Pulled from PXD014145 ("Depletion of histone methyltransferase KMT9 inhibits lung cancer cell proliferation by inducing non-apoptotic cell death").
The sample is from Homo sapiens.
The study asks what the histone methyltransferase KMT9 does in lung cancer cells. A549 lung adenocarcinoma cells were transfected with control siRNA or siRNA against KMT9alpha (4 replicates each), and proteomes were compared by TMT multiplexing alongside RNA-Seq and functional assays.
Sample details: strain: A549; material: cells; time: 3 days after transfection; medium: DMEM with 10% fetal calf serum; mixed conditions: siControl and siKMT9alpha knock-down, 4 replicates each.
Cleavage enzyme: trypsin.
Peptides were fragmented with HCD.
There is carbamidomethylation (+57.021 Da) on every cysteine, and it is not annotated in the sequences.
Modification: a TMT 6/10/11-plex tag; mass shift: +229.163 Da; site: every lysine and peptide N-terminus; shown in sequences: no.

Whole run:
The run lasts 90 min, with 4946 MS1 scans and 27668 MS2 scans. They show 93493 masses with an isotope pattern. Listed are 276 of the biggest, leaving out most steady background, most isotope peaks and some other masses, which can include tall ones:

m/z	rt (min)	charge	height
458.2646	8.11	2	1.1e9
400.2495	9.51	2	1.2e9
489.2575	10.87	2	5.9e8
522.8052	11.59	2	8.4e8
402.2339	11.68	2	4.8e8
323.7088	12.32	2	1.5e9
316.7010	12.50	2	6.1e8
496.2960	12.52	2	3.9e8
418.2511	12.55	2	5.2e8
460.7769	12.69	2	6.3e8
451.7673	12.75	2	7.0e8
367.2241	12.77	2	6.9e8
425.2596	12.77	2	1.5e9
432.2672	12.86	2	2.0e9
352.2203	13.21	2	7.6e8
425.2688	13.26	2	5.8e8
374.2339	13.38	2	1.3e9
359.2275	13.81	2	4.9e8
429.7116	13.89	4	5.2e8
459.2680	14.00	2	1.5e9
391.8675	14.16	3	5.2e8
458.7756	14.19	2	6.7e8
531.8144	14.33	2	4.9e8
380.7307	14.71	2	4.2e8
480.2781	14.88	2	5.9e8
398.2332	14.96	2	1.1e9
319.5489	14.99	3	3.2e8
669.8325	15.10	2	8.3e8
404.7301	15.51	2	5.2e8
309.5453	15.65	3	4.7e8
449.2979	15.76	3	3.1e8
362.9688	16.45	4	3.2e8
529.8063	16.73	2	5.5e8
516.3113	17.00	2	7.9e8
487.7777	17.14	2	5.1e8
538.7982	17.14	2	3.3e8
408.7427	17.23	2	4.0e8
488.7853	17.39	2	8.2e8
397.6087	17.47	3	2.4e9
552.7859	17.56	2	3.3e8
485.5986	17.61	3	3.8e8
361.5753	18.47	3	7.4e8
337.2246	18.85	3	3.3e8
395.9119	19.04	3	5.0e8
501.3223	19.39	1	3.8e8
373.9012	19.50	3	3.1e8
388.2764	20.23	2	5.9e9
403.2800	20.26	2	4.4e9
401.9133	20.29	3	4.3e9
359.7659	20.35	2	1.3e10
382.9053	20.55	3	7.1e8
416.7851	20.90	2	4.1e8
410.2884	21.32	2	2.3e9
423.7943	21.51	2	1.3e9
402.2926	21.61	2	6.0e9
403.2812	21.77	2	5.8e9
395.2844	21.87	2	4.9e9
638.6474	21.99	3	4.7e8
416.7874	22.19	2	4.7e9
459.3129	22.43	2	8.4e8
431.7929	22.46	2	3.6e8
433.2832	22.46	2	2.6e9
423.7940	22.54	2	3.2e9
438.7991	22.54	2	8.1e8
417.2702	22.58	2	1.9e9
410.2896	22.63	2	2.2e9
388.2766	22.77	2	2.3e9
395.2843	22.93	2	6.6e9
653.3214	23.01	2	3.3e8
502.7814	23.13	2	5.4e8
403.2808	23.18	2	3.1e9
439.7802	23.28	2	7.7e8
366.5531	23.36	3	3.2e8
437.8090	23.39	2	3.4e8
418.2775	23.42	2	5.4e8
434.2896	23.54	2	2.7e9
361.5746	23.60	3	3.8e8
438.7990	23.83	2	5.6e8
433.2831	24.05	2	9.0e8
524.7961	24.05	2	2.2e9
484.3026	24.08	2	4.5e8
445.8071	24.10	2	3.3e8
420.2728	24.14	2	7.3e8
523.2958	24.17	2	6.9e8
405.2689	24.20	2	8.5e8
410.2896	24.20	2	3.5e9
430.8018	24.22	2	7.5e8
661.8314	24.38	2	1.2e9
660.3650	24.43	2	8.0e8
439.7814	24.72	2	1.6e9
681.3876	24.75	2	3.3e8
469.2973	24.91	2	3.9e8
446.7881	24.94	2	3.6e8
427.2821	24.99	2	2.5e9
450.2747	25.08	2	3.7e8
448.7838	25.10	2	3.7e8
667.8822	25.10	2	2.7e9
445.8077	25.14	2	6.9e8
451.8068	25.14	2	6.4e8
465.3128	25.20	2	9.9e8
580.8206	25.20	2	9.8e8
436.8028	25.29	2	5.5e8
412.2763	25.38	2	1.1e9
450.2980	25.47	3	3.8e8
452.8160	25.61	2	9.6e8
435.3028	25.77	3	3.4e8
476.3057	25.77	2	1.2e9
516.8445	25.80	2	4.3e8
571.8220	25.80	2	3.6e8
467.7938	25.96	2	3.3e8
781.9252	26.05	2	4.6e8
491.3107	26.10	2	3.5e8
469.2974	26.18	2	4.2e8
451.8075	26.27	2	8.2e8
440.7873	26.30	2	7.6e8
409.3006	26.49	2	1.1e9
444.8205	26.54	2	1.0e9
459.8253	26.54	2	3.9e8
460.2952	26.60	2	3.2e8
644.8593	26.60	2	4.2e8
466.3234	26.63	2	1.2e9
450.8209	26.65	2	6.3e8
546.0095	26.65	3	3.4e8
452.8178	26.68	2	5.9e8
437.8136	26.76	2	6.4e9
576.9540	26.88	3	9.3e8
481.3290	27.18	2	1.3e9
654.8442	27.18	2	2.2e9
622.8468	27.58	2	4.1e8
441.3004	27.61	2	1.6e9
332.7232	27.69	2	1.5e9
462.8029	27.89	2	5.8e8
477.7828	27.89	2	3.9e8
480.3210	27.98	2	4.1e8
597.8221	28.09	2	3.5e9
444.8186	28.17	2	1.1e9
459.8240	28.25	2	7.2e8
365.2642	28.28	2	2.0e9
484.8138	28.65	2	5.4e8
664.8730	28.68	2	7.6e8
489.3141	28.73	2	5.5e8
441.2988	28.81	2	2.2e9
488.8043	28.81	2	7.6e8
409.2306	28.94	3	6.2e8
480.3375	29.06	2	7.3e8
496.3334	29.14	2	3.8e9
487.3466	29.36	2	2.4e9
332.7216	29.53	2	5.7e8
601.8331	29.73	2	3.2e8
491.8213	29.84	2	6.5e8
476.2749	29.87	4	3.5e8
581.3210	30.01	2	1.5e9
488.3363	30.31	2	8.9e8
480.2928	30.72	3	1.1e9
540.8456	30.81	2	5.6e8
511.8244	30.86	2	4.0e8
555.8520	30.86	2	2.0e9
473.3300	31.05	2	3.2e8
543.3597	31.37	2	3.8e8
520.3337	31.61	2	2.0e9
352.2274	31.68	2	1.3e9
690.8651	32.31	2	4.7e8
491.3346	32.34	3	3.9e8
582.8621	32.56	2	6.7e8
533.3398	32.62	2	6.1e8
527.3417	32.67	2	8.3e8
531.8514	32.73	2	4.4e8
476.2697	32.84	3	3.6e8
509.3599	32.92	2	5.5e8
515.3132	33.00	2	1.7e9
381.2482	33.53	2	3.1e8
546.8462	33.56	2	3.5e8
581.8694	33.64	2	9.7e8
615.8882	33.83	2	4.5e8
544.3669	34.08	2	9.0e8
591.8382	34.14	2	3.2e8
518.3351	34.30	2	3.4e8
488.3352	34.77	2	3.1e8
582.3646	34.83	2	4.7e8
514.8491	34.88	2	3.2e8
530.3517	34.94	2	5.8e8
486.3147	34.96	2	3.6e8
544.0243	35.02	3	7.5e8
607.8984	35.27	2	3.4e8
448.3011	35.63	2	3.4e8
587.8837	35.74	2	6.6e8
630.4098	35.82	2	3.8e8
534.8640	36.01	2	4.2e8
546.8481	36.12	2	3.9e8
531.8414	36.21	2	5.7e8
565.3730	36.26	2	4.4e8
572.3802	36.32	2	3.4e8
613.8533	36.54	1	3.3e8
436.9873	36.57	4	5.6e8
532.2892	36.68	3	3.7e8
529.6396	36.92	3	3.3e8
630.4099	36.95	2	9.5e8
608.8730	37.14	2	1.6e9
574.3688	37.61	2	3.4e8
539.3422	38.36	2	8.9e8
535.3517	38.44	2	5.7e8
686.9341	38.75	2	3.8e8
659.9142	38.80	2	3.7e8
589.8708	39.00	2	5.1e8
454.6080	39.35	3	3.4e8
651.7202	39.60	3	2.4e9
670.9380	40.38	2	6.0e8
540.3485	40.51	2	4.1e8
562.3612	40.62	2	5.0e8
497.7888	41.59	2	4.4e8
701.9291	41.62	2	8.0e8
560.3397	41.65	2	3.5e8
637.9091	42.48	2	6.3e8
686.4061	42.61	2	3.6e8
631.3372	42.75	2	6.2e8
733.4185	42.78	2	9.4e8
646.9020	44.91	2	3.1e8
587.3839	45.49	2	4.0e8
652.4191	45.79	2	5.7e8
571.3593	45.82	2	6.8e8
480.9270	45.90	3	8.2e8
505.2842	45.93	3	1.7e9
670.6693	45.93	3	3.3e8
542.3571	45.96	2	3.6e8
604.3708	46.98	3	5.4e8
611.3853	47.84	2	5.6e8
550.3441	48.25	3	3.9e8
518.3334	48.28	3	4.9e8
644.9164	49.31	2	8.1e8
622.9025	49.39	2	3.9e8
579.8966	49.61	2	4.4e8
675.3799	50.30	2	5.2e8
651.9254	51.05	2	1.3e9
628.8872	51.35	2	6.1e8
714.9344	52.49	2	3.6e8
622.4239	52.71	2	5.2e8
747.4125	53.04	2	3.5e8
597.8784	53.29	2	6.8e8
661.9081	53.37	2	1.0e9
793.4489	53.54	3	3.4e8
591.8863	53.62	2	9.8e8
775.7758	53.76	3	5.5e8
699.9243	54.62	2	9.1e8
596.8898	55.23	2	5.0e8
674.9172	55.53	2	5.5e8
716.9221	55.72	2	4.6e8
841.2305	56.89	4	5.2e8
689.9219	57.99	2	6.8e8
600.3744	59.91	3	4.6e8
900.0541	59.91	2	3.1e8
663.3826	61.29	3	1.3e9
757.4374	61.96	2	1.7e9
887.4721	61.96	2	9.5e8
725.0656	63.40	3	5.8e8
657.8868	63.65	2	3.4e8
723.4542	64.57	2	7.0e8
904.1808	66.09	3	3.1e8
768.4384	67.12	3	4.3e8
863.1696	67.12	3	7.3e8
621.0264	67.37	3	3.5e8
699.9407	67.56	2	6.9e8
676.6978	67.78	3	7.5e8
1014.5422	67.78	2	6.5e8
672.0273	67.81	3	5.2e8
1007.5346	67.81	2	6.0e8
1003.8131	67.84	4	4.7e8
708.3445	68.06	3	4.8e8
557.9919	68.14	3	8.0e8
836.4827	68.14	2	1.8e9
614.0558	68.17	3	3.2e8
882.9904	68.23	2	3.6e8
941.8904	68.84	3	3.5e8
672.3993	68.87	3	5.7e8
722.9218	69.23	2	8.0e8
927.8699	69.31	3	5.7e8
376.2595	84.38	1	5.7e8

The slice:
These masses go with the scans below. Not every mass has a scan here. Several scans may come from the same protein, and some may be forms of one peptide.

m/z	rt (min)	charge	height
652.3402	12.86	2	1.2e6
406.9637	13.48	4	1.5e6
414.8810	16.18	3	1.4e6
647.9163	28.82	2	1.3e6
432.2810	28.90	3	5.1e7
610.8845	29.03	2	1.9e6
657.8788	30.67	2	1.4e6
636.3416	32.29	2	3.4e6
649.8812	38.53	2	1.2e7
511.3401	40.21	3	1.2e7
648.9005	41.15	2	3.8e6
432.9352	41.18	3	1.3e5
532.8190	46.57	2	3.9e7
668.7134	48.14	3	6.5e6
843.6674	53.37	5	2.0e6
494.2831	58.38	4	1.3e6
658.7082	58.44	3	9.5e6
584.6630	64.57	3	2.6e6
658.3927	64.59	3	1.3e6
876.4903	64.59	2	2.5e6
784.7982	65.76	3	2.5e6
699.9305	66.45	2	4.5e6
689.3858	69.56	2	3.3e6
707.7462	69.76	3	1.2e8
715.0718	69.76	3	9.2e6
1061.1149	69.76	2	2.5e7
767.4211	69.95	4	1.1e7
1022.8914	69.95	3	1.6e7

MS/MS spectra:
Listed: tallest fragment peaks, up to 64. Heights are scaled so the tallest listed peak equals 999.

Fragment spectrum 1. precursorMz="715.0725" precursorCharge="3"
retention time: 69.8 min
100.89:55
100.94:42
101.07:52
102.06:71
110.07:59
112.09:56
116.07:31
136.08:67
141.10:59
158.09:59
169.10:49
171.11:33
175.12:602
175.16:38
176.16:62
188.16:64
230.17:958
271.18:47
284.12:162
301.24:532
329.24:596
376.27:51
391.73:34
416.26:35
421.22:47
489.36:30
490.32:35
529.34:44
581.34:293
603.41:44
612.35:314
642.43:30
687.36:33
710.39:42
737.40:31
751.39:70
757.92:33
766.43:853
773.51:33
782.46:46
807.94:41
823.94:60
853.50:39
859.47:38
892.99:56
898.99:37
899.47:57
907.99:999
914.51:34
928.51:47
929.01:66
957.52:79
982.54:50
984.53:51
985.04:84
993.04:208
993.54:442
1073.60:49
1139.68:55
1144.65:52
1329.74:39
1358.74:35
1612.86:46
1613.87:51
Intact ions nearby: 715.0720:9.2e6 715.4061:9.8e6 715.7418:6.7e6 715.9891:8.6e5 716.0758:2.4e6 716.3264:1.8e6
Possible peptides: {"VPADLGAEAGLQQLLGALR, carrying a sodium ion in place of a proton (+21.982 Da) at an undetermined site": "90%"}
Identified fragments: {"101.07": "immonium Q", "112.09": "immonium R-NH3", "141.10": "internal PA-CO", "158.09": "y1-NH3", "169.10": "internal PA", "171.11": "internal LG", "175.12": "y1", "230.17": "tag ion", "271.18": "y2-NH3", "284.12": "internal PAD", "301.24": "a1", "329.24": "b1", "416.26": "y4", "529.34": "y5", "612.35": "b4", "642.43": "y6", "757.92": "y15-NH3²⁺", "766.43": "y15²⁺", "782.46": "b6", "823.94": "y16²⁺", "853.50": "b7", "859.47": "y17²⁺", "898.99": "y18-H2O²⁺", "899.47": "y18-NH3²⁺", "907.99": "y18²⁺", "1139.68": "y11"}

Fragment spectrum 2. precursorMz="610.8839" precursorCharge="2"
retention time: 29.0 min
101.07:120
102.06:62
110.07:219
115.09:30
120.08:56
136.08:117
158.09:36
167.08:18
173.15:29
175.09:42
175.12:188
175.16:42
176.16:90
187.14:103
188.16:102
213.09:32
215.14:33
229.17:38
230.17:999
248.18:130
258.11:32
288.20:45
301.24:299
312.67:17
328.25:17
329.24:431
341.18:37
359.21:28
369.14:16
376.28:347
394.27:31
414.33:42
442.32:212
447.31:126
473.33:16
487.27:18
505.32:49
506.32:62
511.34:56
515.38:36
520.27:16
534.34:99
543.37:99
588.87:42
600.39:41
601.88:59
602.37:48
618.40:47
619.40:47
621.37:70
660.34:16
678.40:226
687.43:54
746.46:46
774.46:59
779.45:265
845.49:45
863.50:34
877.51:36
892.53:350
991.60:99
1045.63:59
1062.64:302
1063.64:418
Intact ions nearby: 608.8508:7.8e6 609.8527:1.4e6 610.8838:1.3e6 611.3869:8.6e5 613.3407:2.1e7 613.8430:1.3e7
Possible peptides: {"VLTGSSAK": "99%"}
Identified fragments: {"187.14": "internal LT-CO", "215.14": "internal LT", "230.17": "tag ion", "301.24": "a1", "329.24": "b1", "376.28": "y1", "414.33": "a2", "442.32": "b2", "447.31": "y2", "515.38": "a3", "534.34": "y3", "543.37": "b3", "600.39": "b4", "601.88": "precursor-H2O²⁺", "602.37": "precursor-NH3²⁺", "621.37": "y4", "678.40": "y5", "687.43": "b5", "746.46": "a6", "774.46": "b6", "779.45": "y6", "845.49": "b7", "892.53": "y7"}

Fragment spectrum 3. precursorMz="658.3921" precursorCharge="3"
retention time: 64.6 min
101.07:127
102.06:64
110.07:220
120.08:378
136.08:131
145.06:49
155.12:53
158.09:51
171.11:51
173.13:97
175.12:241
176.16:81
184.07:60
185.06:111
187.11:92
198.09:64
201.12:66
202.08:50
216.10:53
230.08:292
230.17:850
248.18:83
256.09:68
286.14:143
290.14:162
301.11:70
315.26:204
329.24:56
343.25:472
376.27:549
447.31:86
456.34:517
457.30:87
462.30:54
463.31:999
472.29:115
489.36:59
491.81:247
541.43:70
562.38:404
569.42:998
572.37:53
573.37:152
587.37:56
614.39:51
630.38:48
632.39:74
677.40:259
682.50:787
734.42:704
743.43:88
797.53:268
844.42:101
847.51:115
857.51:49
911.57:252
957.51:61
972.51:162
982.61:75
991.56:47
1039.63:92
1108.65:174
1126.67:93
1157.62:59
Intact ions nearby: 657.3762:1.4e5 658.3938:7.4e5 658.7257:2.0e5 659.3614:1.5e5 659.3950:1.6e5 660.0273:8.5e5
Possible peptides: {"LLLIN[+0.9840]NAGSLGDVSK": "98%"}
Identified fragments: {"145.06": "internal GS", "171.11": "internal LG", "173.13": "internal SL-CO", "187.11": "internal VS", "198.09": "internal AGS-H2O", "201.12": "internal SL", "202.08": "internal N[+0.9840]N-CO", "216.10": "internal AGS", "230.08": "internal N[+0.9840]N", "230.17": "tag ion", "286.14": "internal LGD", "301.11": "internal N[+0.9840]NA", "315.26": "a1", "343.25": "b1", "376.27": "y1", "456.34": "b2", "463.31": "y2", "541.43": "a3", "562.38": "y3", "569.42": "b3", "677.40": "y4", "682.50": "b4", "734.42": "y5", "797.53": "b5", "847.51": "y6", "911.57": "b6", "982.61": "b7", "991.56": "y8", "1039.63": "b8", "1108.65": "b9-H2O", "1126.67": "b9"}

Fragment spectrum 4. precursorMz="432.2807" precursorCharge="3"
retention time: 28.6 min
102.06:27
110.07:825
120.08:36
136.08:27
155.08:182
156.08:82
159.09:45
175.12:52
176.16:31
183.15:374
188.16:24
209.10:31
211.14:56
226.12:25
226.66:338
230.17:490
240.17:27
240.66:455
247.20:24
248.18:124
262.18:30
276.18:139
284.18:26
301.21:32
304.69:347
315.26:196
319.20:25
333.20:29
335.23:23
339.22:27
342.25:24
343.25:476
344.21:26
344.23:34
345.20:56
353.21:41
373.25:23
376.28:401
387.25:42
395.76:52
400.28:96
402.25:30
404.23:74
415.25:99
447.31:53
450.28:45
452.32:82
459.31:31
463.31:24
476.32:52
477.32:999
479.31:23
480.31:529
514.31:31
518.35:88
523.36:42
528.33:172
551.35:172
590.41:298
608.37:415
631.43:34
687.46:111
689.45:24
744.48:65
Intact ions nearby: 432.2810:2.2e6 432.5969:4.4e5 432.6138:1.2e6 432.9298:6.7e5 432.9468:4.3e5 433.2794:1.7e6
Possible peptides: {"IHAGPITK": "99%"}
Identified fragments: {"110.07": "immonium H", "155.08": "internal GP", "183.15": "internal PI-CO", "209.10": "internal HA", "211.14": "internal PI", "226.12": "internal AGP", "230.17": "tag ion", "240.66": "b2²⁺", "276.18": "b3²⁺", "304.69": "b4²⁺", "315.26": "a1", "335.23": "y4-H2O²⁺", "343.25": "b1", "344.21": "b5-H2O²⁺", "344.23": "y4²⁺", "353.21": "b5²⁺", "376.28": "y1", "452.32": "a2", "459.31": "y2-H2O", "477.32": "y2", "480.31": "b2", "523.36": "a3", "551.35": "b3", "590.41": "y3", "608.37": "b4", "687.46": "y4", "744.48": "y5"}

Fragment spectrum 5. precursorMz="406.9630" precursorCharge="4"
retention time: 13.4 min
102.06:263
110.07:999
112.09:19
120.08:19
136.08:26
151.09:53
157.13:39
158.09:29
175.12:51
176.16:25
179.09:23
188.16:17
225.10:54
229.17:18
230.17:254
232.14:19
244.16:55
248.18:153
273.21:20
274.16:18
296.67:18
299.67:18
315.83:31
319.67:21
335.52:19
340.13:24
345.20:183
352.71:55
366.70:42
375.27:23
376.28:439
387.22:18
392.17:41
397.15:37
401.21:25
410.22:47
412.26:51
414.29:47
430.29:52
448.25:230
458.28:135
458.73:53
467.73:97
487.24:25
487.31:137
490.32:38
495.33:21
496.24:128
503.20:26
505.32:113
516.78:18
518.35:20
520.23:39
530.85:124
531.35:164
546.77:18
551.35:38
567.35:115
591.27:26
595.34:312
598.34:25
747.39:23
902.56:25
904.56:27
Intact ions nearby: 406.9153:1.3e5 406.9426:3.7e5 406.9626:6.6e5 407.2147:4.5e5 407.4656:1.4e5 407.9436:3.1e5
Possible peptides: {"DLHHSN[+0.9840]GEEK": "98%"}
Identified fragments: {"102.06": "immonium E", "110.07": "immonium H", "225.10": "internal HS", "230.17": "tag ion", "244.16": "y2-H2O²⁺", "340.13": "internal HSN[+0.9840]", "345.20": "b1", "366.70": "b4²⁺", "376.28": "y1", "397.15": "internal HSN[+0.9840]G", "401.21": "b5-H2O²⁺", "410.22": "b5²⁺", "430.29": "a2", "458.28": "b2", "458.73": "b6-H2O²⁺", "467.73": "b6²⁺", "487.24": "b7-H2O²⁺", "487.31": "y2-H2O", "496.24": "b7²⁺", "505.32": "y2", "567.35": "a3", "595.34": "b3"}

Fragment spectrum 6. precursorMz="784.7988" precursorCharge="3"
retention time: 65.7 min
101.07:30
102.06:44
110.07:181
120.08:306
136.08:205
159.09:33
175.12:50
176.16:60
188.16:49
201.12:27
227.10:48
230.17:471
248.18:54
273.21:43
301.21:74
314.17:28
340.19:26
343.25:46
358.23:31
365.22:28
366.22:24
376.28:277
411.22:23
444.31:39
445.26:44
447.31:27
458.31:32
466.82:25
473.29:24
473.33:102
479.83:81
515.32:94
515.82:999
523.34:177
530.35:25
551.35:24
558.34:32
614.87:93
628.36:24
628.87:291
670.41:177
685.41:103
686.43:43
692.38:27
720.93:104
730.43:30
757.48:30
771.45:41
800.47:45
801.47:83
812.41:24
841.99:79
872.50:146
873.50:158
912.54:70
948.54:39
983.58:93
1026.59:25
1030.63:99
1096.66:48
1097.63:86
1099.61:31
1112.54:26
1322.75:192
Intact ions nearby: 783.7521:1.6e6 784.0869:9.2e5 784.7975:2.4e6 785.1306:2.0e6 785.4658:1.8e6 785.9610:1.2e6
Possible peptides: {"AGSLKDPEIAELFFK": "99%"}
Identified fragments: {"102.06": "immonium E", "120.08": "immonium F", "201.12": "internal SL", "227.10": "internal PE", "230.17": "tag ion", "273.21": "a1", "301.21": "b1", "314.17": "internal EIA", "340.19": "internal PEI", "358.23": "b2", "376.28": "y1", "411.22": "internal PEIA", "445.26": "b3", "458.31": "b5²⁺", "473.29": "internal KD", "515.82": "b6²⁺", "523.34": "y2", "530.35": "a4", "558.34": "b4", "628.87": "b8²⁺", "670.41": "y3", "685.41": "b9²⁺", "720.93": "b10²⁺", "841.99": "b12²⁺", "912.54": "y5", "983.58": "y6", "1026.59": "y14²⁺", "1030.63": "b6", "1096.66": "y7", "1322.75": "y9"}

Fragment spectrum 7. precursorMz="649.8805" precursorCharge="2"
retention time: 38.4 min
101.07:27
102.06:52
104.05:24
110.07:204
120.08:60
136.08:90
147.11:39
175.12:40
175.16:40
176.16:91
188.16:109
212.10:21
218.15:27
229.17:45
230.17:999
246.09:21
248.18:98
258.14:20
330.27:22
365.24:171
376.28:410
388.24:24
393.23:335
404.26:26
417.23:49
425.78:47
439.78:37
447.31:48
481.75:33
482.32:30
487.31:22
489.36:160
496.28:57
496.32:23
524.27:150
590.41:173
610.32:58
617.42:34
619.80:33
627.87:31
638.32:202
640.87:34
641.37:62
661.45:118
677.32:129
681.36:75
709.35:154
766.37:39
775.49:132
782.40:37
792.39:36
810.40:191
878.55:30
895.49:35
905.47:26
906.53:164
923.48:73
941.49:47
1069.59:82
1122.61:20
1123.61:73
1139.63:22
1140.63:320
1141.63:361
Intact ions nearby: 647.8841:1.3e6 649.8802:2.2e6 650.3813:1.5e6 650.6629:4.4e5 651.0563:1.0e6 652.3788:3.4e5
Possible peptides: {"YMNATLK": "99%"}
Identified fragments: {"104.05": "immonium M", "136.08": "immonium Y", "230.17": "tag ion", "246.09": "internal MN", "365.24": "a1", "376.28": "y1", "393.23": "b1", "489.36": "y2", "496.28": "a2", "524.27": "b2", "590.41": "y3", "610.32": "a3", "638.32": "b3", "640.87": "precursor-H2O²⁺", "641.37": "precursor-NH3²⁺", "661.45": "y4", "681.36": "a4", "709.35": "b4", "775.49": "y5", "782.40": "a5", "792.39": "b5-H2O", "810.40": "b5", "895.49": "a6", "905.47": "b6-H2O", "906.53": "y6", "923.48": "b6"}

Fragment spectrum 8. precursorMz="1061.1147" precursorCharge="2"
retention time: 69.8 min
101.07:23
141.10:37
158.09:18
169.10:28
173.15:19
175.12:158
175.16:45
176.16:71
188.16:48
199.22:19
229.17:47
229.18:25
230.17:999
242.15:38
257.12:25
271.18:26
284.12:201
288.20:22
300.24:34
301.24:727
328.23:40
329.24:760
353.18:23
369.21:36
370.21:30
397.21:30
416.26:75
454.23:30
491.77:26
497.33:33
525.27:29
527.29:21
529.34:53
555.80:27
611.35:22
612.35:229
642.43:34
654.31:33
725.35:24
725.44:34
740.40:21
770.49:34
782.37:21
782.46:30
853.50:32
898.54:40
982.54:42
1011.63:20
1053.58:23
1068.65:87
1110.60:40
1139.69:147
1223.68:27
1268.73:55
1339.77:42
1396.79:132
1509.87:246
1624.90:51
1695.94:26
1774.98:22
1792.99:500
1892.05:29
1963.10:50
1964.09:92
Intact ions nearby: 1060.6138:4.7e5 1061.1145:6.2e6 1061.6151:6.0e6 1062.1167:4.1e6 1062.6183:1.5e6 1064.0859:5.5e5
Relative to scan 1, this peptide measures about 21.98 Da lighter. Recurring here: that scan's b4, b6, b7, y1, y4, y5, y6 and y11.
Possible peptides: {"VPADLGAEAGLQQLLGALR": "99%"}
Identified fragments: {"101.07": "immonium Q", "141.10": "internal PA-CO", "158.09": "y1-NH3", "169.10": "internal PA", "175.12": "y1", "230.17": "tag ion", "242.15": "internal LQ", "257.12": "internal QQ", "271.18": "y2-NH3", "284.12": "internal PAD", "288.20": "y2", "301.24": "a1", "329.24": "b1", "370.21": "internal LQQ", "397.21": "internal PADL", "416.26": "y4", "454.23": "internal PADLG", "497.33": "b3", "525.27": "internal PADLGA", "529.34": "y5", "612.35": "b4", "642.43": "y6", "725.44": "b5", "770.49": "y7", "782.46": "b6", "853.50": "b7", "898.54": "y8", "982.54": "b8", "1011.63": "y9", "1053.58": "b9", "1068.65": "y10", "1110.60": "b10", "1139.69": "y11", "1223.68": "b11", "1268.73": "y12", "1339.77": "y13", "1396.79": "y14", "1509.87": "y15", "1624.90": "y16", "1695.94": "y17", "1774.98": "y18-H2O", "1792.99": "y18"}

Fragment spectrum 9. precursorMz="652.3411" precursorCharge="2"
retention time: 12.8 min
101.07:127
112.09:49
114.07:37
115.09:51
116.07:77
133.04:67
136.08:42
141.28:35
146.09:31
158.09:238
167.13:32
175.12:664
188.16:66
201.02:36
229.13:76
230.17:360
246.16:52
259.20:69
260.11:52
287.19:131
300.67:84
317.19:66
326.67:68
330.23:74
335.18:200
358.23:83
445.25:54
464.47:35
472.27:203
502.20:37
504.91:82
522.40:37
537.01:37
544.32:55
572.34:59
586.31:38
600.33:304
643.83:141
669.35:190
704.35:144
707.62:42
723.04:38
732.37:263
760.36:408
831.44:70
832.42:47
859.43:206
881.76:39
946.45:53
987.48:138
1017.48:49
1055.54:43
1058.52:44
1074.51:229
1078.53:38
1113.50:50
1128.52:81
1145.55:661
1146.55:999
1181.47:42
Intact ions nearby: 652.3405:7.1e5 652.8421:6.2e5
Possible peptides: {"GANQCVQAAR": "99%"}
Identified fragments: {"101.07": "immonium Q", "112.09": "immonium R-NH3", "133.04": "immonium C(cam)", "158.09": "y1-NH3", "175.12": "y1", "229.13": "y2-NH3", "230.17": "tag ion", "246.16": "y2", "259.20": "a1", "260.11": "internal CV", "287.19": "b1", "317.19": "y3", "330.23": "a2", "358.23": "b2", "445.25": "y4", "472.27": "b3", "502.20": "internal NQCV", "544.32": "y5", "572.34": "a4", "600.33": "b4", "643.83": "precursor-NH3²⁺", "704.35": "y6", "732.37": "a5", "760.36": "b5", "831.44": "a6", "859.43": "b6", "946.45": "y8", "987.48": "b7", "1017.48": "y9", "1058.52": "b8"}

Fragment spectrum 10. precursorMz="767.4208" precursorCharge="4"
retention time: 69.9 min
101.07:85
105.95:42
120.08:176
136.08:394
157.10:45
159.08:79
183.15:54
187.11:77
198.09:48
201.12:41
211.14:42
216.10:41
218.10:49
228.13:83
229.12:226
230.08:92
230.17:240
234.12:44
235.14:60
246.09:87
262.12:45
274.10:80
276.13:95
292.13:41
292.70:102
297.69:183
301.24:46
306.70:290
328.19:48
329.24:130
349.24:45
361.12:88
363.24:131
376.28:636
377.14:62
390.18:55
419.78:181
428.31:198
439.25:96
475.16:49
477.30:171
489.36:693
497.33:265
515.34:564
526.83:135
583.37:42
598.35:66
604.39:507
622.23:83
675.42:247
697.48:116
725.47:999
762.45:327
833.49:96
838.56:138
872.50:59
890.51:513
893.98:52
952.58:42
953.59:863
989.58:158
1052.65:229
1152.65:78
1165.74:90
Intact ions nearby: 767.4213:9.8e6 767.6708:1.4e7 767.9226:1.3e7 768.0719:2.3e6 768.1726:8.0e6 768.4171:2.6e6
Possible peptides: {"VVSPIIDVINMDNFQYVGASADLK": "99%"}
Identified fragments: {"101.07": "immonium Q", "120.08": "immonium F", "136.08": "immonium Y", "157.10": "internal VG", "159.08": "internal AS", "183.15": "internal PI-CO", "187.11": "internal VS", "198.09": "internal GAS-H2O", "201.12": "internal ID-CO", "211.14": "internal PI", "216.10": "internal GAS", "218.10": "internal NM-CO", "228.13": "internal IN", "229.12": "internal ID", "230.08": "internal DN", "230.17": "tag ion", "234.12": "internal NF-CO", "246.09": "internal NM", "262.12": "internal NF", "274.10": "internal SAD", "276.13": "internal FQ", "292.13": "internal QY", "301.24": "a1", "328.19": "internal IDV", "329.24": "b1", "361.12": "internal NMD", "376.28": "y1", "377.14": "internal DNF", "390.18": "internal NFQ", "428.31": "b2", "439.25": "internal PIID", "475.16": "internal NMDN", "489.36": "y2", "497.33": "b3-H2O", "515.34": "b3", "604.39": "y3", "675.42": "y4", "697.48": "a5", "725.47": "b5", "762.45": "y5", "833.49": "y6", "838.56": "b6", "872.50": "y7-H2O", "890.51": "y7", "953.59": "b7", "989.58": "y8", "1052.65": "b8", "1152.65": "y9", "1165.74": "b9"}

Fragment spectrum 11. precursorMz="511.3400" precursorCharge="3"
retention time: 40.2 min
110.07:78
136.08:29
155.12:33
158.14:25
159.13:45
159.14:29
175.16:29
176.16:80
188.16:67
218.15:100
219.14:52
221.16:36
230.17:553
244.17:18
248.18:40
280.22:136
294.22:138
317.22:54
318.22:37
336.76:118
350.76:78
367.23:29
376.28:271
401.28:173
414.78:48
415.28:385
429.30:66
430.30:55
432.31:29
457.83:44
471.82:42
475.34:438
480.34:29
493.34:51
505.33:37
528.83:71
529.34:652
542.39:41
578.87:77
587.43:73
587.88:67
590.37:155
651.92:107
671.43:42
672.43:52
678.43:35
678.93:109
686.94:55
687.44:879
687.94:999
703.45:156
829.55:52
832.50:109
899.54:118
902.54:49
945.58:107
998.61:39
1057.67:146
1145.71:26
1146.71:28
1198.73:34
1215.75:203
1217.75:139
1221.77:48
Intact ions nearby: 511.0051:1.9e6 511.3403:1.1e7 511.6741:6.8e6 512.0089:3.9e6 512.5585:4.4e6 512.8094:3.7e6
Possible peptides: {"KIELDVK": "99%"}
Identified fragments: {"230.17": "tag ion", "294.22": "b1²⁺", "350.76": "b2²⁺", "376.28": "y1", "415.28": "b3²⁺", "471.82": "b4²⁺", "475.34": "y2", "505.33": "precursor-H2O³⁺", "529.34": "b5²⁺", "578.87": "b6²⁺", "587.43": "b1", "590.37": "y3", "703.45": "y4", "829.55": "b3", "832.50": "y5", "945.58": "y6", "1057.67": "b5"}

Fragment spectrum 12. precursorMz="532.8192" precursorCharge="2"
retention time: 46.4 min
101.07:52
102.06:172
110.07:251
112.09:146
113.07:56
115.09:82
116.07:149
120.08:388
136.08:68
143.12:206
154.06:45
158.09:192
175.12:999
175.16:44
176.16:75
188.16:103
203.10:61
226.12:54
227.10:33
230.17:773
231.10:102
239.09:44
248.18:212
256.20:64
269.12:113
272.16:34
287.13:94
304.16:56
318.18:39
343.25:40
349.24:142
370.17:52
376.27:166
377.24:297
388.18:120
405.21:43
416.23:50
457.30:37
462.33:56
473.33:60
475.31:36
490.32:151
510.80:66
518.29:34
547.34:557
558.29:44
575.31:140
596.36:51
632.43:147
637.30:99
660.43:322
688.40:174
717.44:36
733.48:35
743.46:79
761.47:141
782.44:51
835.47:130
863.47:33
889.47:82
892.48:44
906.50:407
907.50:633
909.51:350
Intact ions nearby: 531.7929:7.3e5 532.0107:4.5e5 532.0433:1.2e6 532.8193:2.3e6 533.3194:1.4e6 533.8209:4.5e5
Possible peptides: {"FLGLTER": "99%"}
Identified fragments: {"102.06": "immonium E", "112.09": "immonium R-NH3", "120.08": "immonium F", "158.09": "y1-NH3", "175.12": "y1", "203.10": "internal TE-CO", "230.17": "tag ion", "231.10": "internal TE", "272.16": "internal GLT", "287.13": "y2-NH3", "304.16": "y2", "349.24": "a1", "377.24": "b1", "388.18": "y3-NH3", "405.21": "y3", "462.33": "a2", "490.32": "b2", "518.29": "y4", "547.34": "b3", "558.29": "y5-NH3", "575.31": "y5", "632.43": "a4", "660.43": "b4", "688.40": "y6", "733.48": "a5", "743.46": "b5-H2O", "761.47": "b5"}

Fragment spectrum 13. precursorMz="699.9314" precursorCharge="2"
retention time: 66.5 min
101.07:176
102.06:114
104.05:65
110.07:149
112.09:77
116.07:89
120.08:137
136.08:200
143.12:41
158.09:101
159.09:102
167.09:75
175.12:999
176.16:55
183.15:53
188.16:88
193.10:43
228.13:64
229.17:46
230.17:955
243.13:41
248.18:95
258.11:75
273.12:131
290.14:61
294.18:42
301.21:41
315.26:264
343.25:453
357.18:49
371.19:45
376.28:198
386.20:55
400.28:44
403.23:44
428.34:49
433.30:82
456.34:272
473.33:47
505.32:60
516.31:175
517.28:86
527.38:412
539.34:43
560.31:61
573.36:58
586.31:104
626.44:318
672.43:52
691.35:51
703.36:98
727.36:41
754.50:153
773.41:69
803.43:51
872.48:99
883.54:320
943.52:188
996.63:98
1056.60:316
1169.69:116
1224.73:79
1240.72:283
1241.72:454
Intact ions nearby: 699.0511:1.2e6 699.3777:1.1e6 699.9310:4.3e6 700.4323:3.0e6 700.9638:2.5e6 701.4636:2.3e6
Possible peptides: {"LLAVQELLDR": "99%"}
Identified fragments: {"101.07": "immonium Q", "102.06": "immonium E", "112.09": "immonium R-NH3", "158.09": "y1-NH3", "175.12": "y1", "228.13": "internal VQ", "230.17": "tag ion", "243.13": "internal EL", "258.11": "internal QE", "273.12": "y2-NH3", "290.14": "y2", "315.26": "a1", "343.25": "b1", "357.18": "internal VQE", "371.19": "internal QEL", "386.20": "y3-NH3", "403.23": "y3", "428.34": "a2", "456.34": "b2", "516.31": "y4", "527.38": "b3", "626.44": "b4", "754.50": "b5", "773.41": "y6", "872.48": "y7", "883.54": "b6", "943.52": "y8", "996.63": "b7", "1056.60": "y9", "1224.73": "b9"}

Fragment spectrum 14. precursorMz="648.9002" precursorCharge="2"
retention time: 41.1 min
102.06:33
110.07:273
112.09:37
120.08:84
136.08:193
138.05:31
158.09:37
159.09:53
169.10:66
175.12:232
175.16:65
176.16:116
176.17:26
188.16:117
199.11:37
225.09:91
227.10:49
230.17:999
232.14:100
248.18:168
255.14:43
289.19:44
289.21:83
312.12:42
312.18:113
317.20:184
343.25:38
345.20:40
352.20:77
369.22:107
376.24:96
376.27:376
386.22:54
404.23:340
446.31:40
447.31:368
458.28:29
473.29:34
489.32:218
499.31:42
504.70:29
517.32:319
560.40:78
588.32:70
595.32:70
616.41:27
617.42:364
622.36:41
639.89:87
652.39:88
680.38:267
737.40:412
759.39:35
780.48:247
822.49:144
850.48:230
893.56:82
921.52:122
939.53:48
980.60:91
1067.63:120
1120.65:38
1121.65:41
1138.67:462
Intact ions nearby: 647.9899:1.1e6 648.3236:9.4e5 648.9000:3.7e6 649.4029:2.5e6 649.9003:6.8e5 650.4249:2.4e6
Possible peptides: {"SSLYGIAK": "99%"}
Identified fragments: {"136.08": "immonium Y", "230.17": "tag ion", "289.21": "a1", "317.20": "b1", "376.24": "a2", "376.27": "y1", "386.22": "b2-H2O", "404.23": "b2", "447.31": "y2", "489.32": "a3", "499.31": "b3-H2O", "517.32": "b3", "560.40": "y3", "617.42": "y4", "639.89": "precursor-H2O²⁺", "652.39": "a4", "680.38": "b4", "737.40": "b5", "780.48": "y5", "822.49": "a6", "850.48": "b6", "893.56": "y6", "921.52": "b7", "980.60": "y7"}

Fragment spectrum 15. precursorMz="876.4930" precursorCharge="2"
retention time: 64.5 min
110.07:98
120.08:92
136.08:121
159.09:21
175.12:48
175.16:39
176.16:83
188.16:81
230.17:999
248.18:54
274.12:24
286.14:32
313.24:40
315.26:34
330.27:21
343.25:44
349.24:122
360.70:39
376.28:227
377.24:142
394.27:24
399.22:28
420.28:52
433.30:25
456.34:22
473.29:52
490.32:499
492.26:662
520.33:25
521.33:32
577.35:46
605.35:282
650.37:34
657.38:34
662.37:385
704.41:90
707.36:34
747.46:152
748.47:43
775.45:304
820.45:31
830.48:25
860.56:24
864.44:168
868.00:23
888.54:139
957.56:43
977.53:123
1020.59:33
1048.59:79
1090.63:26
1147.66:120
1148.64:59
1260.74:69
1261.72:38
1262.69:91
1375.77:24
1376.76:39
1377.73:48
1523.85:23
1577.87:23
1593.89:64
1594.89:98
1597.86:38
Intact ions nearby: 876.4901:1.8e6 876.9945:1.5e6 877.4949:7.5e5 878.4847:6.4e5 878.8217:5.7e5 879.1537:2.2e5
Possible peptides: {"FDLGIICVDNK": "99%"}
Identified fragments: {"120.08": "immonium F", "230.17": "tag ion", "274.12": "internal IC", "286.14": "internal DLG", "349.24": "a1", "376.28": "y1", "377.24": "b1", "399.22": "internal DLGI", "473.29": "y2-NH3", "490.32": "y2", "492.26": "b2", "577.35": "a3", "605.35": "b3", "662.37": "b4", "704.41": "y4", "747.46": "a5", "775.45": "b5", "864.44": "y5", "888.54": "b6", "977.53": "y6"}

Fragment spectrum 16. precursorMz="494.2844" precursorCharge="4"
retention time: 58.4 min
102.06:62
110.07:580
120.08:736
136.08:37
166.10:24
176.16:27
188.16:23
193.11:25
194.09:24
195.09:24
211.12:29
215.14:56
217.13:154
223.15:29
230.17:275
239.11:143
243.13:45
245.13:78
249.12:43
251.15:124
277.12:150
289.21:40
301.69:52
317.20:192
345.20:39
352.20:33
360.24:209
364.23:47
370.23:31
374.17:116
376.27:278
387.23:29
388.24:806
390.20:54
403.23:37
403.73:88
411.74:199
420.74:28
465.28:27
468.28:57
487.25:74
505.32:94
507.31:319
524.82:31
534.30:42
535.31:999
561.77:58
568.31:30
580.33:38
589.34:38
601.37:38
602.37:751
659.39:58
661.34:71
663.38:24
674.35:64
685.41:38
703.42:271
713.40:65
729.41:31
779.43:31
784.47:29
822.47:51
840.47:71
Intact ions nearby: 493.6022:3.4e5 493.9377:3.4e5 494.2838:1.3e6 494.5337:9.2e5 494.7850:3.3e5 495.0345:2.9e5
Possible peptides: {"SAFPFELLHTPEK": "99%"}
Identified fragments: {"102.06": "immonium E", "110.07": "immonium H", "120.08": "immonium F", "211.12": "internal HT-CO", "215.14": "internal EL-CO", "217.13": "internal FP-CO", "223.15": "internal LH-CO", "230.17": "tag ion", "239.11": "internal HT", "243.13": "internal EL", "245.13": "internal FP", "249.12": "internal FE-CO", "251.15": "internal LH", "277.12": "internal FE", "289.21": "a1", "301.69": "y3²⁺", "317.20": "b1", "352.20": "internal LHT", "360.24": "a2", "364.23": "internal LLH", "370.23": "b2-H2O", "374.17": "internal PFE", "376.27": "y1", "388.24": "b2", "390.20": "internal FEL", "411.74": "y5-H2O²⁺", "420.74": "y5²⁺", "465.28": "internal LLHT", "468.28": "y6-H2O²⁺", "487.25": "internal PFEL", "505.32": "y2", "507.31": "a3", "524.82": "y7-H2O²⁺", "535.31": "b3", "589.34": "y8-H2O²⁺", "602.37": "y3", "685.41": "y4-H2O", "703.42": "y4", "779.43": "b5", "822.47": "y5-H2O", "840.47": "y5"}

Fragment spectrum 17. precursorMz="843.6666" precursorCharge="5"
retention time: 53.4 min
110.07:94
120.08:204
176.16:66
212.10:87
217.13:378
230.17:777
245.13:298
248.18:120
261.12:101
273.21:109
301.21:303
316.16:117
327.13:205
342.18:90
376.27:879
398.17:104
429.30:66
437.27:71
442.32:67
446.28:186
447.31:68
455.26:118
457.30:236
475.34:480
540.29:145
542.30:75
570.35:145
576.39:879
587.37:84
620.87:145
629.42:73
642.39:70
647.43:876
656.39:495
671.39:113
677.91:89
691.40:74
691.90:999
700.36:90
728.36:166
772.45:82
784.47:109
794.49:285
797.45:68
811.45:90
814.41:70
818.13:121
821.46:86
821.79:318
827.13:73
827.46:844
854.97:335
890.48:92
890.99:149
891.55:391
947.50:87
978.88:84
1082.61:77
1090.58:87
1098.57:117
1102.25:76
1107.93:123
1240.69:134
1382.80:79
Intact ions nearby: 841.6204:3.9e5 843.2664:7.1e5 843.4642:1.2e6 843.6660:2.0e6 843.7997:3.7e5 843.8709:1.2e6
Possible peptides: {"APASKPETAAPNDANGTAKPPFLSGEN[+0.9840]PFATVK at M+1": "50%", "APASKPETAAPNDANGTAKPPFLSGENPFATVK at M+2": "35%", "APASKPETAAPNDAN[+0.9840]GTAKPPFLSGENPFATVK at M+1": "5%"}
The 1 Da shift has two readings: isotope or deamidation.
Identified fragments, taking the likeliest candidate: {"120.08": "immonium F", "212.10": "internal PN", "217.13": "internal PF-CO", "230.17": "tag ion", "245.13": "internal PF", "273.21": "a1", "301.21": "b1", "316.16": "internal PFA", "327.13": "internal PND", "342.18": "internal PPF", "376.27": "y1", "398.17": "internal APND", "429.30": "internal AK", "437.27": "y6-H2O²⁺", "446.28": "y6²⁺", "455.26": "internal PPFL", "457.30": "b5²⁺", "475.34": "y2", "542.30": "internal PPFLS", "570.35": "b7²⁺", "576.39": "y3", "587.37": "internal GTAK", "620.87": "b8²⁺", "629.42": "y4-H2O", "647.43": "y4", "656.39": "b9²⁺", "671.39": "internal SKPE", "691.90": "b10²⁺", "794.49": "y5", "797.45": "b12²⁺", "827.46": "b19³⁺", "854.97": "b13²⁺", "890.48": "b14²⁺", "890.99": "b14²⁺ M+1", "891.55": "y6", "947.50": "b15²⁺", "978.88": "b23³⁺", "1240.69": "b19²⁺", "1382.80": "b10"}

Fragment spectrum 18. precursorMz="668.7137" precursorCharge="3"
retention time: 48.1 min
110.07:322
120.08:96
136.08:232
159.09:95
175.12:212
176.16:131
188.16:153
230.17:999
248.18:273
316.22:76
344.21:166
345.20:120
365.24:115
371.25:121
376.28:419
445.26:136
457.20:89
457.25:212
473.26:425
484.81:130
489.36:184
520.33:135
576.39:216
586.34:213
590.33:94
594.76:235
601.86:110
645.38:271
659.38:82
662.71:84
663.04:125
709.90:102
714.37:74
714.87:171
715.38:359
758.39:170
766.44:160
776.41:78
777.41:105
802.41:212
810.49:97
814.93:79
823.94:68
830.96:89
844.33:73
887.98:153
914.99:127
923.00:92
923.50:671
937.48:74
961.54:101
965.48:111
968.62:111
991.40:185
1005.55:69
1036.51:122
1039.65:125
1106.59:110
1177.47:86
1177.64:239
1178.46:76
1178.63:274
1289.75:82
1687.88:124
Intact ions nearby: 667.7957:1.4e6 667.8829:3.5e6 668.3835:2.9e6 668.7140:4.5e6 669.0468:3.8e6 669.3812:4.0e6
Possible peptides: unknown

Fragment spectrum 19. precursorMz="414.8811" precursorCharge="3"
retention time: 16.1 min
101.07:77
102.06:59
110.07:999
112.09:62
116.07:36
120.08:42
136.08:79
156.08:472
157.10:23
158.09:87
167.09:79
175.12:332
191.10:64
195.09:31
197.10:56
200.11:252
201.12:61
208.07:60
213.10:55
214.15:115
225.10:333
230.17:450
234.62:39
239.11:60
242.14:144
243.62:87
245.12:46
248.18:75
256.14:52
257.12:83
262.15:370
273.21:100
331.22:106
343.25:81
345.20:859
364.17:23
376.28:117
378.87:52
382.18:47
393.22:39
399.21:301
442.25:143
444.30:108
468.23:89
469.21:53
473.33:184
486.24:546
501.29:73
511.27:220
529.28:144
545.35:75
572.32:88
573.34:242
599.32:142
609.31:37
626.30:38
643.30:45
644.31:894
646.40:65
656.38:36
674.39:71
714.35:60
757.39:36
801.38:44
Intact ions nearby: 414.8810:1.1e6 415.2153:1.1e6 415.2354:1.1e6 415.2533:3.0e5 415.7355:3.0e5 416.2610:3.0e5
Possible peptides: {"DPSDLSHSR": "99%"}
Identified fragments: {"110.07": "immonium H", "112.09": "immonium R-NH3", "158.09": "y1-NH3", "175.12": "y1", "191.10": "y3-H2O²⁺", "197.10": "internal SH-CO", "200.11": "y3²⁺", "201.12": "internal LS", "225.10": "internal SH", "230.17": "tag ion", "234.62": "y4-H2O²⁺", "243.62": "y4²⁺", "245.12": "y2-NH3", "262.15": "y2", "345.20": "b1", "382.18": "y3-NH3", "399.21": "y3", "442.25": "b2", "468.23": "y4-H2O", "469.21": "y4-NH3", "486.24": "y4", "501.29": "a3", "511.27": "b3-H2O", "529.28": "b3", "599.32": "y5", "626.30": "b4-H2O", "644.31": "b4", "714.35": "y6", "757.39": "b5", "801.38": "y7"}

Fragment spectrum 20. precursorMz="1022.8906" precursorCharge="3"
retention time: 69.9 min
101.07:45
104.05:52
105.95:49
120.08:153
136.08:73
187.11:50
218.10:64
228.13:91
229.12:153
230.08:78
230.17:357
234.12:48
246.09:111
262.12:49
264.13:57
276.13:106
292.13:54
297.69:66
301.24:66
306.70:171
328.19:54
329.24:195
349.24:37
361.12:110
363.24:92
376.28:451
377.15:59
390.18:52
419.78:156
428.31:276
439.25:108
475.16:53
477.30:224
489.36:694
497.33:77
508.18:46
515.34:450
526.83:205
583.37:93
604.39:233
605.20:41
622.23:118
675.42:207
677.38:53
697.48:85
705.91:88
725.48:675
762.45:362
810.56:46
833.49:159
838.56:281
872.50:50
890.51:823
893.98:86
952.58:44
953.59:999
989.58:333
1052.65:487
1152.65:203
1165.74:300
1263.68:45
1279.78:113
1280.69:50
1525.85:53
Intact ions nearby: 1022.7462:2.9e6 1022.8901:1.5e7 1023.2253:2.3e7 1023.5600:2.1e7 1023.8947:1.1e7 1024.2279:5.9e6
The same neutral mass as scan 10, in a different charge state and at about the same time. The peaks in common include scan 10's y2, y3, y4, y5, y6, y7, y8 and y9.
Possible peptides: {"VVSPIIDVINMDNFQYVGASADLK": "99%"}
Identified fragments: {"101.07": "immonium Q", "104.05": "immonium M", "120.08": "immonium F", "136.08": "immonium Y", "187.11": "internal VS", "218.10": "internal NM-CO", "228.13": "internal IN", "229.12": "internal ID", "230.08": "internal DN", "230.17": "tag ion", "234.12": "internal NF-CO", "246.09": "internal NM", "262.12": "internal NF", "264.13": "internal QY-CO", "276.13": "internal FQ", "292.13": "internal QY", "301.24": "a1", "328.19": "internal IDV", "329.24": "b1", "361.12": "internal NMD", "376.28": "y1", "377.15": "internal DNF", "390.18": "internal NFQ", "428.31": "b2", "439.25": "internal PIID", "475.16": "internal NMDN", "489.36": "y2", "497.33": "b3-H2O", "508.18": "internal MDNF", "515.34": "b3", "604.39": "y3", "675.42": "y4", "697.48": "a5", "725.48": "b5", "762.45": "y5", "810.56": "a6", "833.49": "y6", "838.56": "b6", "872.50": "y7-H2O", "890.51": "y7", "953.59": "b7", "989.58": "y8", "1052.65": "b8", "1152.65": "y9", "1165.74": "b9", "1263.68": "y10-NH3", "1279.78": "b10", "1525.85": "b12"}

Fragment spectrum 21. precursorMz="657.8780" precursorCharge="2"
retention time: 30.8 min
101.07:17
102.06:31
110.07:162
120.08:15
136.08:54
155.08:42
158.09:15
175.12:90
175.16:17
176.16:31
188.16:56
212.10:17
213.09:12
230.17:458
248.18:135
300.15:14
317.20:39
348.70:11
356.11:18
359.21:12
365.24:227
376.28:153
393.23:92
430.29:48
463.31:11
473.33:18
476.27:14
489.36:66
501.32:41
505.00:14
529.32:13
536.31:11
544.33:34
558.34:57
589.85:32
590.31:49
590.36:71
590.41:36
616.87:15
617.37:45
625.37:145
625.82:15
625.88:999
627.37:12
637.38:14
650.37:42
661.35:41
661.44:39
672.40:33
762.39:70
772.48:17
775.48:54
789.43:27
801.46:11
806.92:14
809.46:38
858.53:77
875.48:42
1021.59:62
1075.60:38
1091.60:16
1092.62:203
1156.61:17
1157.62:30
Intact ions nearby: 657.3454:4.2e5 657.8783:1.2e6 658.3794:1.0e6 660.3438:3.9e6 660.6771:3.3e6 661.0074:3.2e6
Relative to scan 7, the neutral mass is about 16.00 Da heavier. The peaks in common include that scan's b1, y1, y2, y3, y4 and y5.
Possible peptides: {"YM[+15.9949]NATLK": "99%"}
Identified fragments: {"136.08": "immonium Y", "230.17": "tag ion", "365.24": "a1", "376.28": "y1", "393.23": "b1", "476.27": "b2-CH4SO", "489.36": "y2", "590.31": "b3-CH4SO", "590.41": "y3", "625.88": "precursor-CH4SO²⁺", "661.35": "b4-CH4SO", "661.44": "y4", "762.39": "b5-CH4SO", "775.48": "y5", "858.53": "y6-CH4SO", "875.48": "b6-CH4SO"}

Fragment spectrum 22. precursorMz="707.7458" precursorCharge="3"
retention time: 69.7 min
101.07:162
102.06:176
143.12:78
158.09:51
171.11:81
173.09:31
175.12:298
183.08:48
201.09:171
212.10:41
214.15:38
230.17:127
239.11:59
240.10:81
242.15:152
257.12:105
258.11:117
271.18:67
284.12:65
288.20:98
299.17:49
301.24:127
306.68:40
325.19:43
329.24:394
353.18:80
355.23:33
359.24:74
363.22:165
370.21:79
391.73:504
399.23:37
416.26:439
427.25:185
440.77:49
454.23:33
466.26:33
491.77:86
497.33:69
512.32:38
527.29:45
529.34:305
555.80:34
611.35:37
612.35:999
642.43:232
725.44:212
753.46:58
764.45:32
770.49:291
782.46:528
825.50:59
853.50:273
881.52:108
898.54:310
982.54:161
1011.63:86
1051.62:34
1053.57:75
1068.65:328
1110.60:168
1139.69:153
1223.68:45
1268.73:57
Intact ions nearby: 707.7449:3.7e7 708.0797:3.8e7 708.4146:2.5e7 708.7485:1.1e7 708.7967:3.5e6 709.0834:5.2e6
Same neutral mass as scan 8, in a different charge state and at about the same time. Recurring here: that scan's y5, y6, y7, y8, y9, y10, y11 and y12.
Possible peptides: {"VPADLGAEAGLQQLLGALR": "99%"}
Identified fragments: {"101.07": "immonium Q", "102.06": "immonium E", "143.12": "internal LG-CO", "158.09": "y1-NH3", "171.11": "internal LG", "173.09": "internal AE-CO", "175.12": "y1", "183.08": "internal AE-H2O", "201.09": "internal AE", "214.15": "internal LQ-CO", "230.17": "tag ion", "240.10": "internal GAE-H2O", "242.15": "internal LQ", "257.12": "internal QQ", "258.11": "internal GAE", "271.18": "y2-NH3", "284.12": "internal PAD", "288.20": "y2", "299.17": "internal GLQ", "301.24": "a1", "329.24": "b1", "355.23": "internal QLL", "359.24": "y3", "370.21": "internal LQQ", "399.23": "y4-NH3", "416.26": "y4", "454.23": "internal PADLG", "497.33": "b3", "512.32": "y5-NH3", "529.34": "y5", "612.35": "b4", "642.43": "y6", "725.44": "b5", "753.46": "y7-NH3", "764.45": "b6-H2O", "770.49": "y7", "782.46": "b6", "825.50": "a7", "853.50": "b7", "881.52": "y8-NH3", "898.54": "y8", "982.54": "b8", "1011.63": "y9", "1051.62": "y10-NH3", "1053.57": "b9", "1068.65": "y10", "1110.60": "b10", "1139.69": "y11", "1223.68": "b11", "1268.73": "y12"}

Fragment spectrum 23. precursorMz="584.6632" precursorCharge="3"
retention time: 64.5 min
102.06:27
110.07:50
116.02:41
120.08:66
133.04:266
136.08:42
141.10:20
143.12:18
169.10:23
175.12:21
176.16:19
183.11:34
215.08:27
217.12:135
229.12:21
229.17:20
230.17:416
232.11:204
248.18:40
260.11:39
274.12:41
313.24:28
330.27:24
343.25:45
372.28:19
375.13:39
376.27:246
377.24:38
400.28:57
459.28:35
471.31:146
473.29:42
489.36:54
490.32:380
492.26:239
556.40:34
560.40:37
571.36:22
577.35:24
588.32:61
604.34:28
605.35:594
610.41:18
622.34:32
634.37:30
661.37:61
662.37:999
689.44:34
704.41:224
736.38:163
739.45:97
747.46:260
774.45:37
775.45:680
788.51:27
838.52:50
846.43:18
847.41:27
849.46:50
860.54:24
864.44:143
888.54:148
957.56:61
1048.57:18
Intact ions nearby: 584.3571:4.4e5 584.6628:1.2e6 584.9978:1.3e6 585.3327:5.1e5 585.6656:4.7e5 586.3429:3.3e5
Same neutral mass as scan 15, at another charge and at about the same time. The peaks in common include scan 15's b3, b4, b5, b6, y1, y2, y4 and y5.
Possible peptides: {"FDLGIICVDNK": "99%"}
Identified fragments: {"120.08": "immonium F", "133.04": "immonium C(cam)", "229.12": "internal DL", "230.17": "tag ion", "232.11": "internal CV-CO", "260.11": "internal CV", "274.12": "internal IC", "375.13": "internal CVD", "376.27": "y1", "377.24": "b1", "473.29": "y2-NH3", "490.32": "y2", "492.26": "b2", "577.35": "a3", "588.32": "y3-NH3", "605.35": "b3", "634.37": "a4", "662.37": "b4", "704.41": "y4", "747.46": "a5", "775.45": "b5", "846.43": "y5-H2O", "847.41": "y5-NH3", "860.54": "a6", "864.44": "y5", "888.54": "b6", "1048.57": "b7"}

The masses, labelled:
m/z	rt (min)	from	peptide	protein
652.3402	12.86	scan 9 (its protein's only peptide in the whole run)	GANQCVQAAR	RBKS (rests on one peptide)
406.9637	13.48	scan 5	DLHHSN[+0.9840]GEEK	GALNT2
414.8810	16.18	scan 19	DPSDLSHSR	EEPD1
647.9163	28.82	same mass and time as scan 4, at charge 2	IHAGPITK	PSMC6
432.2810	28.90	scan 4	IHAGPITK	PSMC6
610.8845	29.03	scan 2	VLTGSSAK	DENND4C
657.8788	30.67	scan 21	YM[+15.9949]NATLK	BAIAP2L1
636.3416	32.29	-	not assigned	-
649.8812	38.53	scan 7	YMNATLK	BAIAP2L1
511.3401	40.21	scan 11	KIELDVK	BAIAP2L1
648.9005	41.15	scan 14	SSLYGIAK	DENND4C
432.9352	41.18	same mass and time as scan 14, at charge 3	SSLYGIAK	DENND4C
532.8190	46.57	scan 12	FLGLTER	EPHX1
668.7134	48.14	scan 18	not assigned	-
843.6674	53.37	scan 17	APASKPETAAPNDANGTAKPPFLSGEN[+0.9840]PFATVK at M+1 (uncertain)	BAIAP2L1
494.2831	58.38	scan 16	SAFPFELLHTPEK	EPHX1
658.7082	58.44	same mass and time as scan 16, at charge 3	SAFPFELLHTPEK	EPHX1
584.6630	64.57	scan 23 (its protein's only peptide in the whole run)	FDLGIICVDNK	YBEY (rests on one peptide)
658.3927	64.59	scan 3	LLLIN[+0.9840]NAGSLGDVSK	SPR
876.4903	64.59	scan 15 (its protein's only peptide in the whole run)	FDLGIICVDNK	YBEY (rests on one peptide)
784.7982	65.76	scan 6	AGSLKDPEIAELFFK	TAOK1
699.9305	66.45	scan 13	LLAVQELLDR	EEPD1
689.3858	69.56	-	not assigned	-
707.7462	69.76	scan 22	VPADLGAEAGLQQLLGALR	SPR
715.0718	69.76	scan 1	VPADLGAEAGLQQLLGALR, carrying a sodium ion in place of a proton (+21.982 Da) at an undetermined site	SPR
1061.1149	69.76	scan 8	VPADLGAEAGLQQLLGALR	SPR
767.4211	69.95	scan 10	VVSPIIDVINMDNFQYVGASADLK	GALNT2
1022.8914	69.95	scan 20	VVSPIIDVINMDNFQYVGASADLK	GALNT2

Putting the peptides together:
- Scans 1, 3, 8 and 22: 2 peptides of Sepiapterin reductase (SPR, P35270). These scans cover residues 66-84 and 95-109 of its 261 residues.
- Scans 2 and 14: 2 peptides of DENN domain-containing protein 4C (DENND4C, Q5VZ89). These scans cover residues 259-266 and 1183-1190 of its 1909 residues.
- Scans 5, 10 and 20: 2 peptides of Polypeptide N-acetylgalactosaminyltransferase 2 (GALNT2, Q10471). These scans cover residues 55-64 and 248-271 of its 571 residues.
- Scans 7, 11, 17 and 21: 3 peptides of BAR/IMD domain-containing adapter protein 2-like 1 (BAIAP2L1, Q9UHR4). These scans cover residues 107-120 and 464-496 of its 511 residues.
- Scans 12 and 16: 2 peptides of Epoxide hydrolase 1 (EPHX1, P07099). These scans cover residues 271-277 and 399-411 of its 455 residues.
- Scans 13 and 19: 2 peptides of Endonuclease/exonuclease/phosphatase family domain-containing protein 1 (EEPD1, Q7L9B9). These scans cover residues 14-22 and 296-305 of its 569 residues.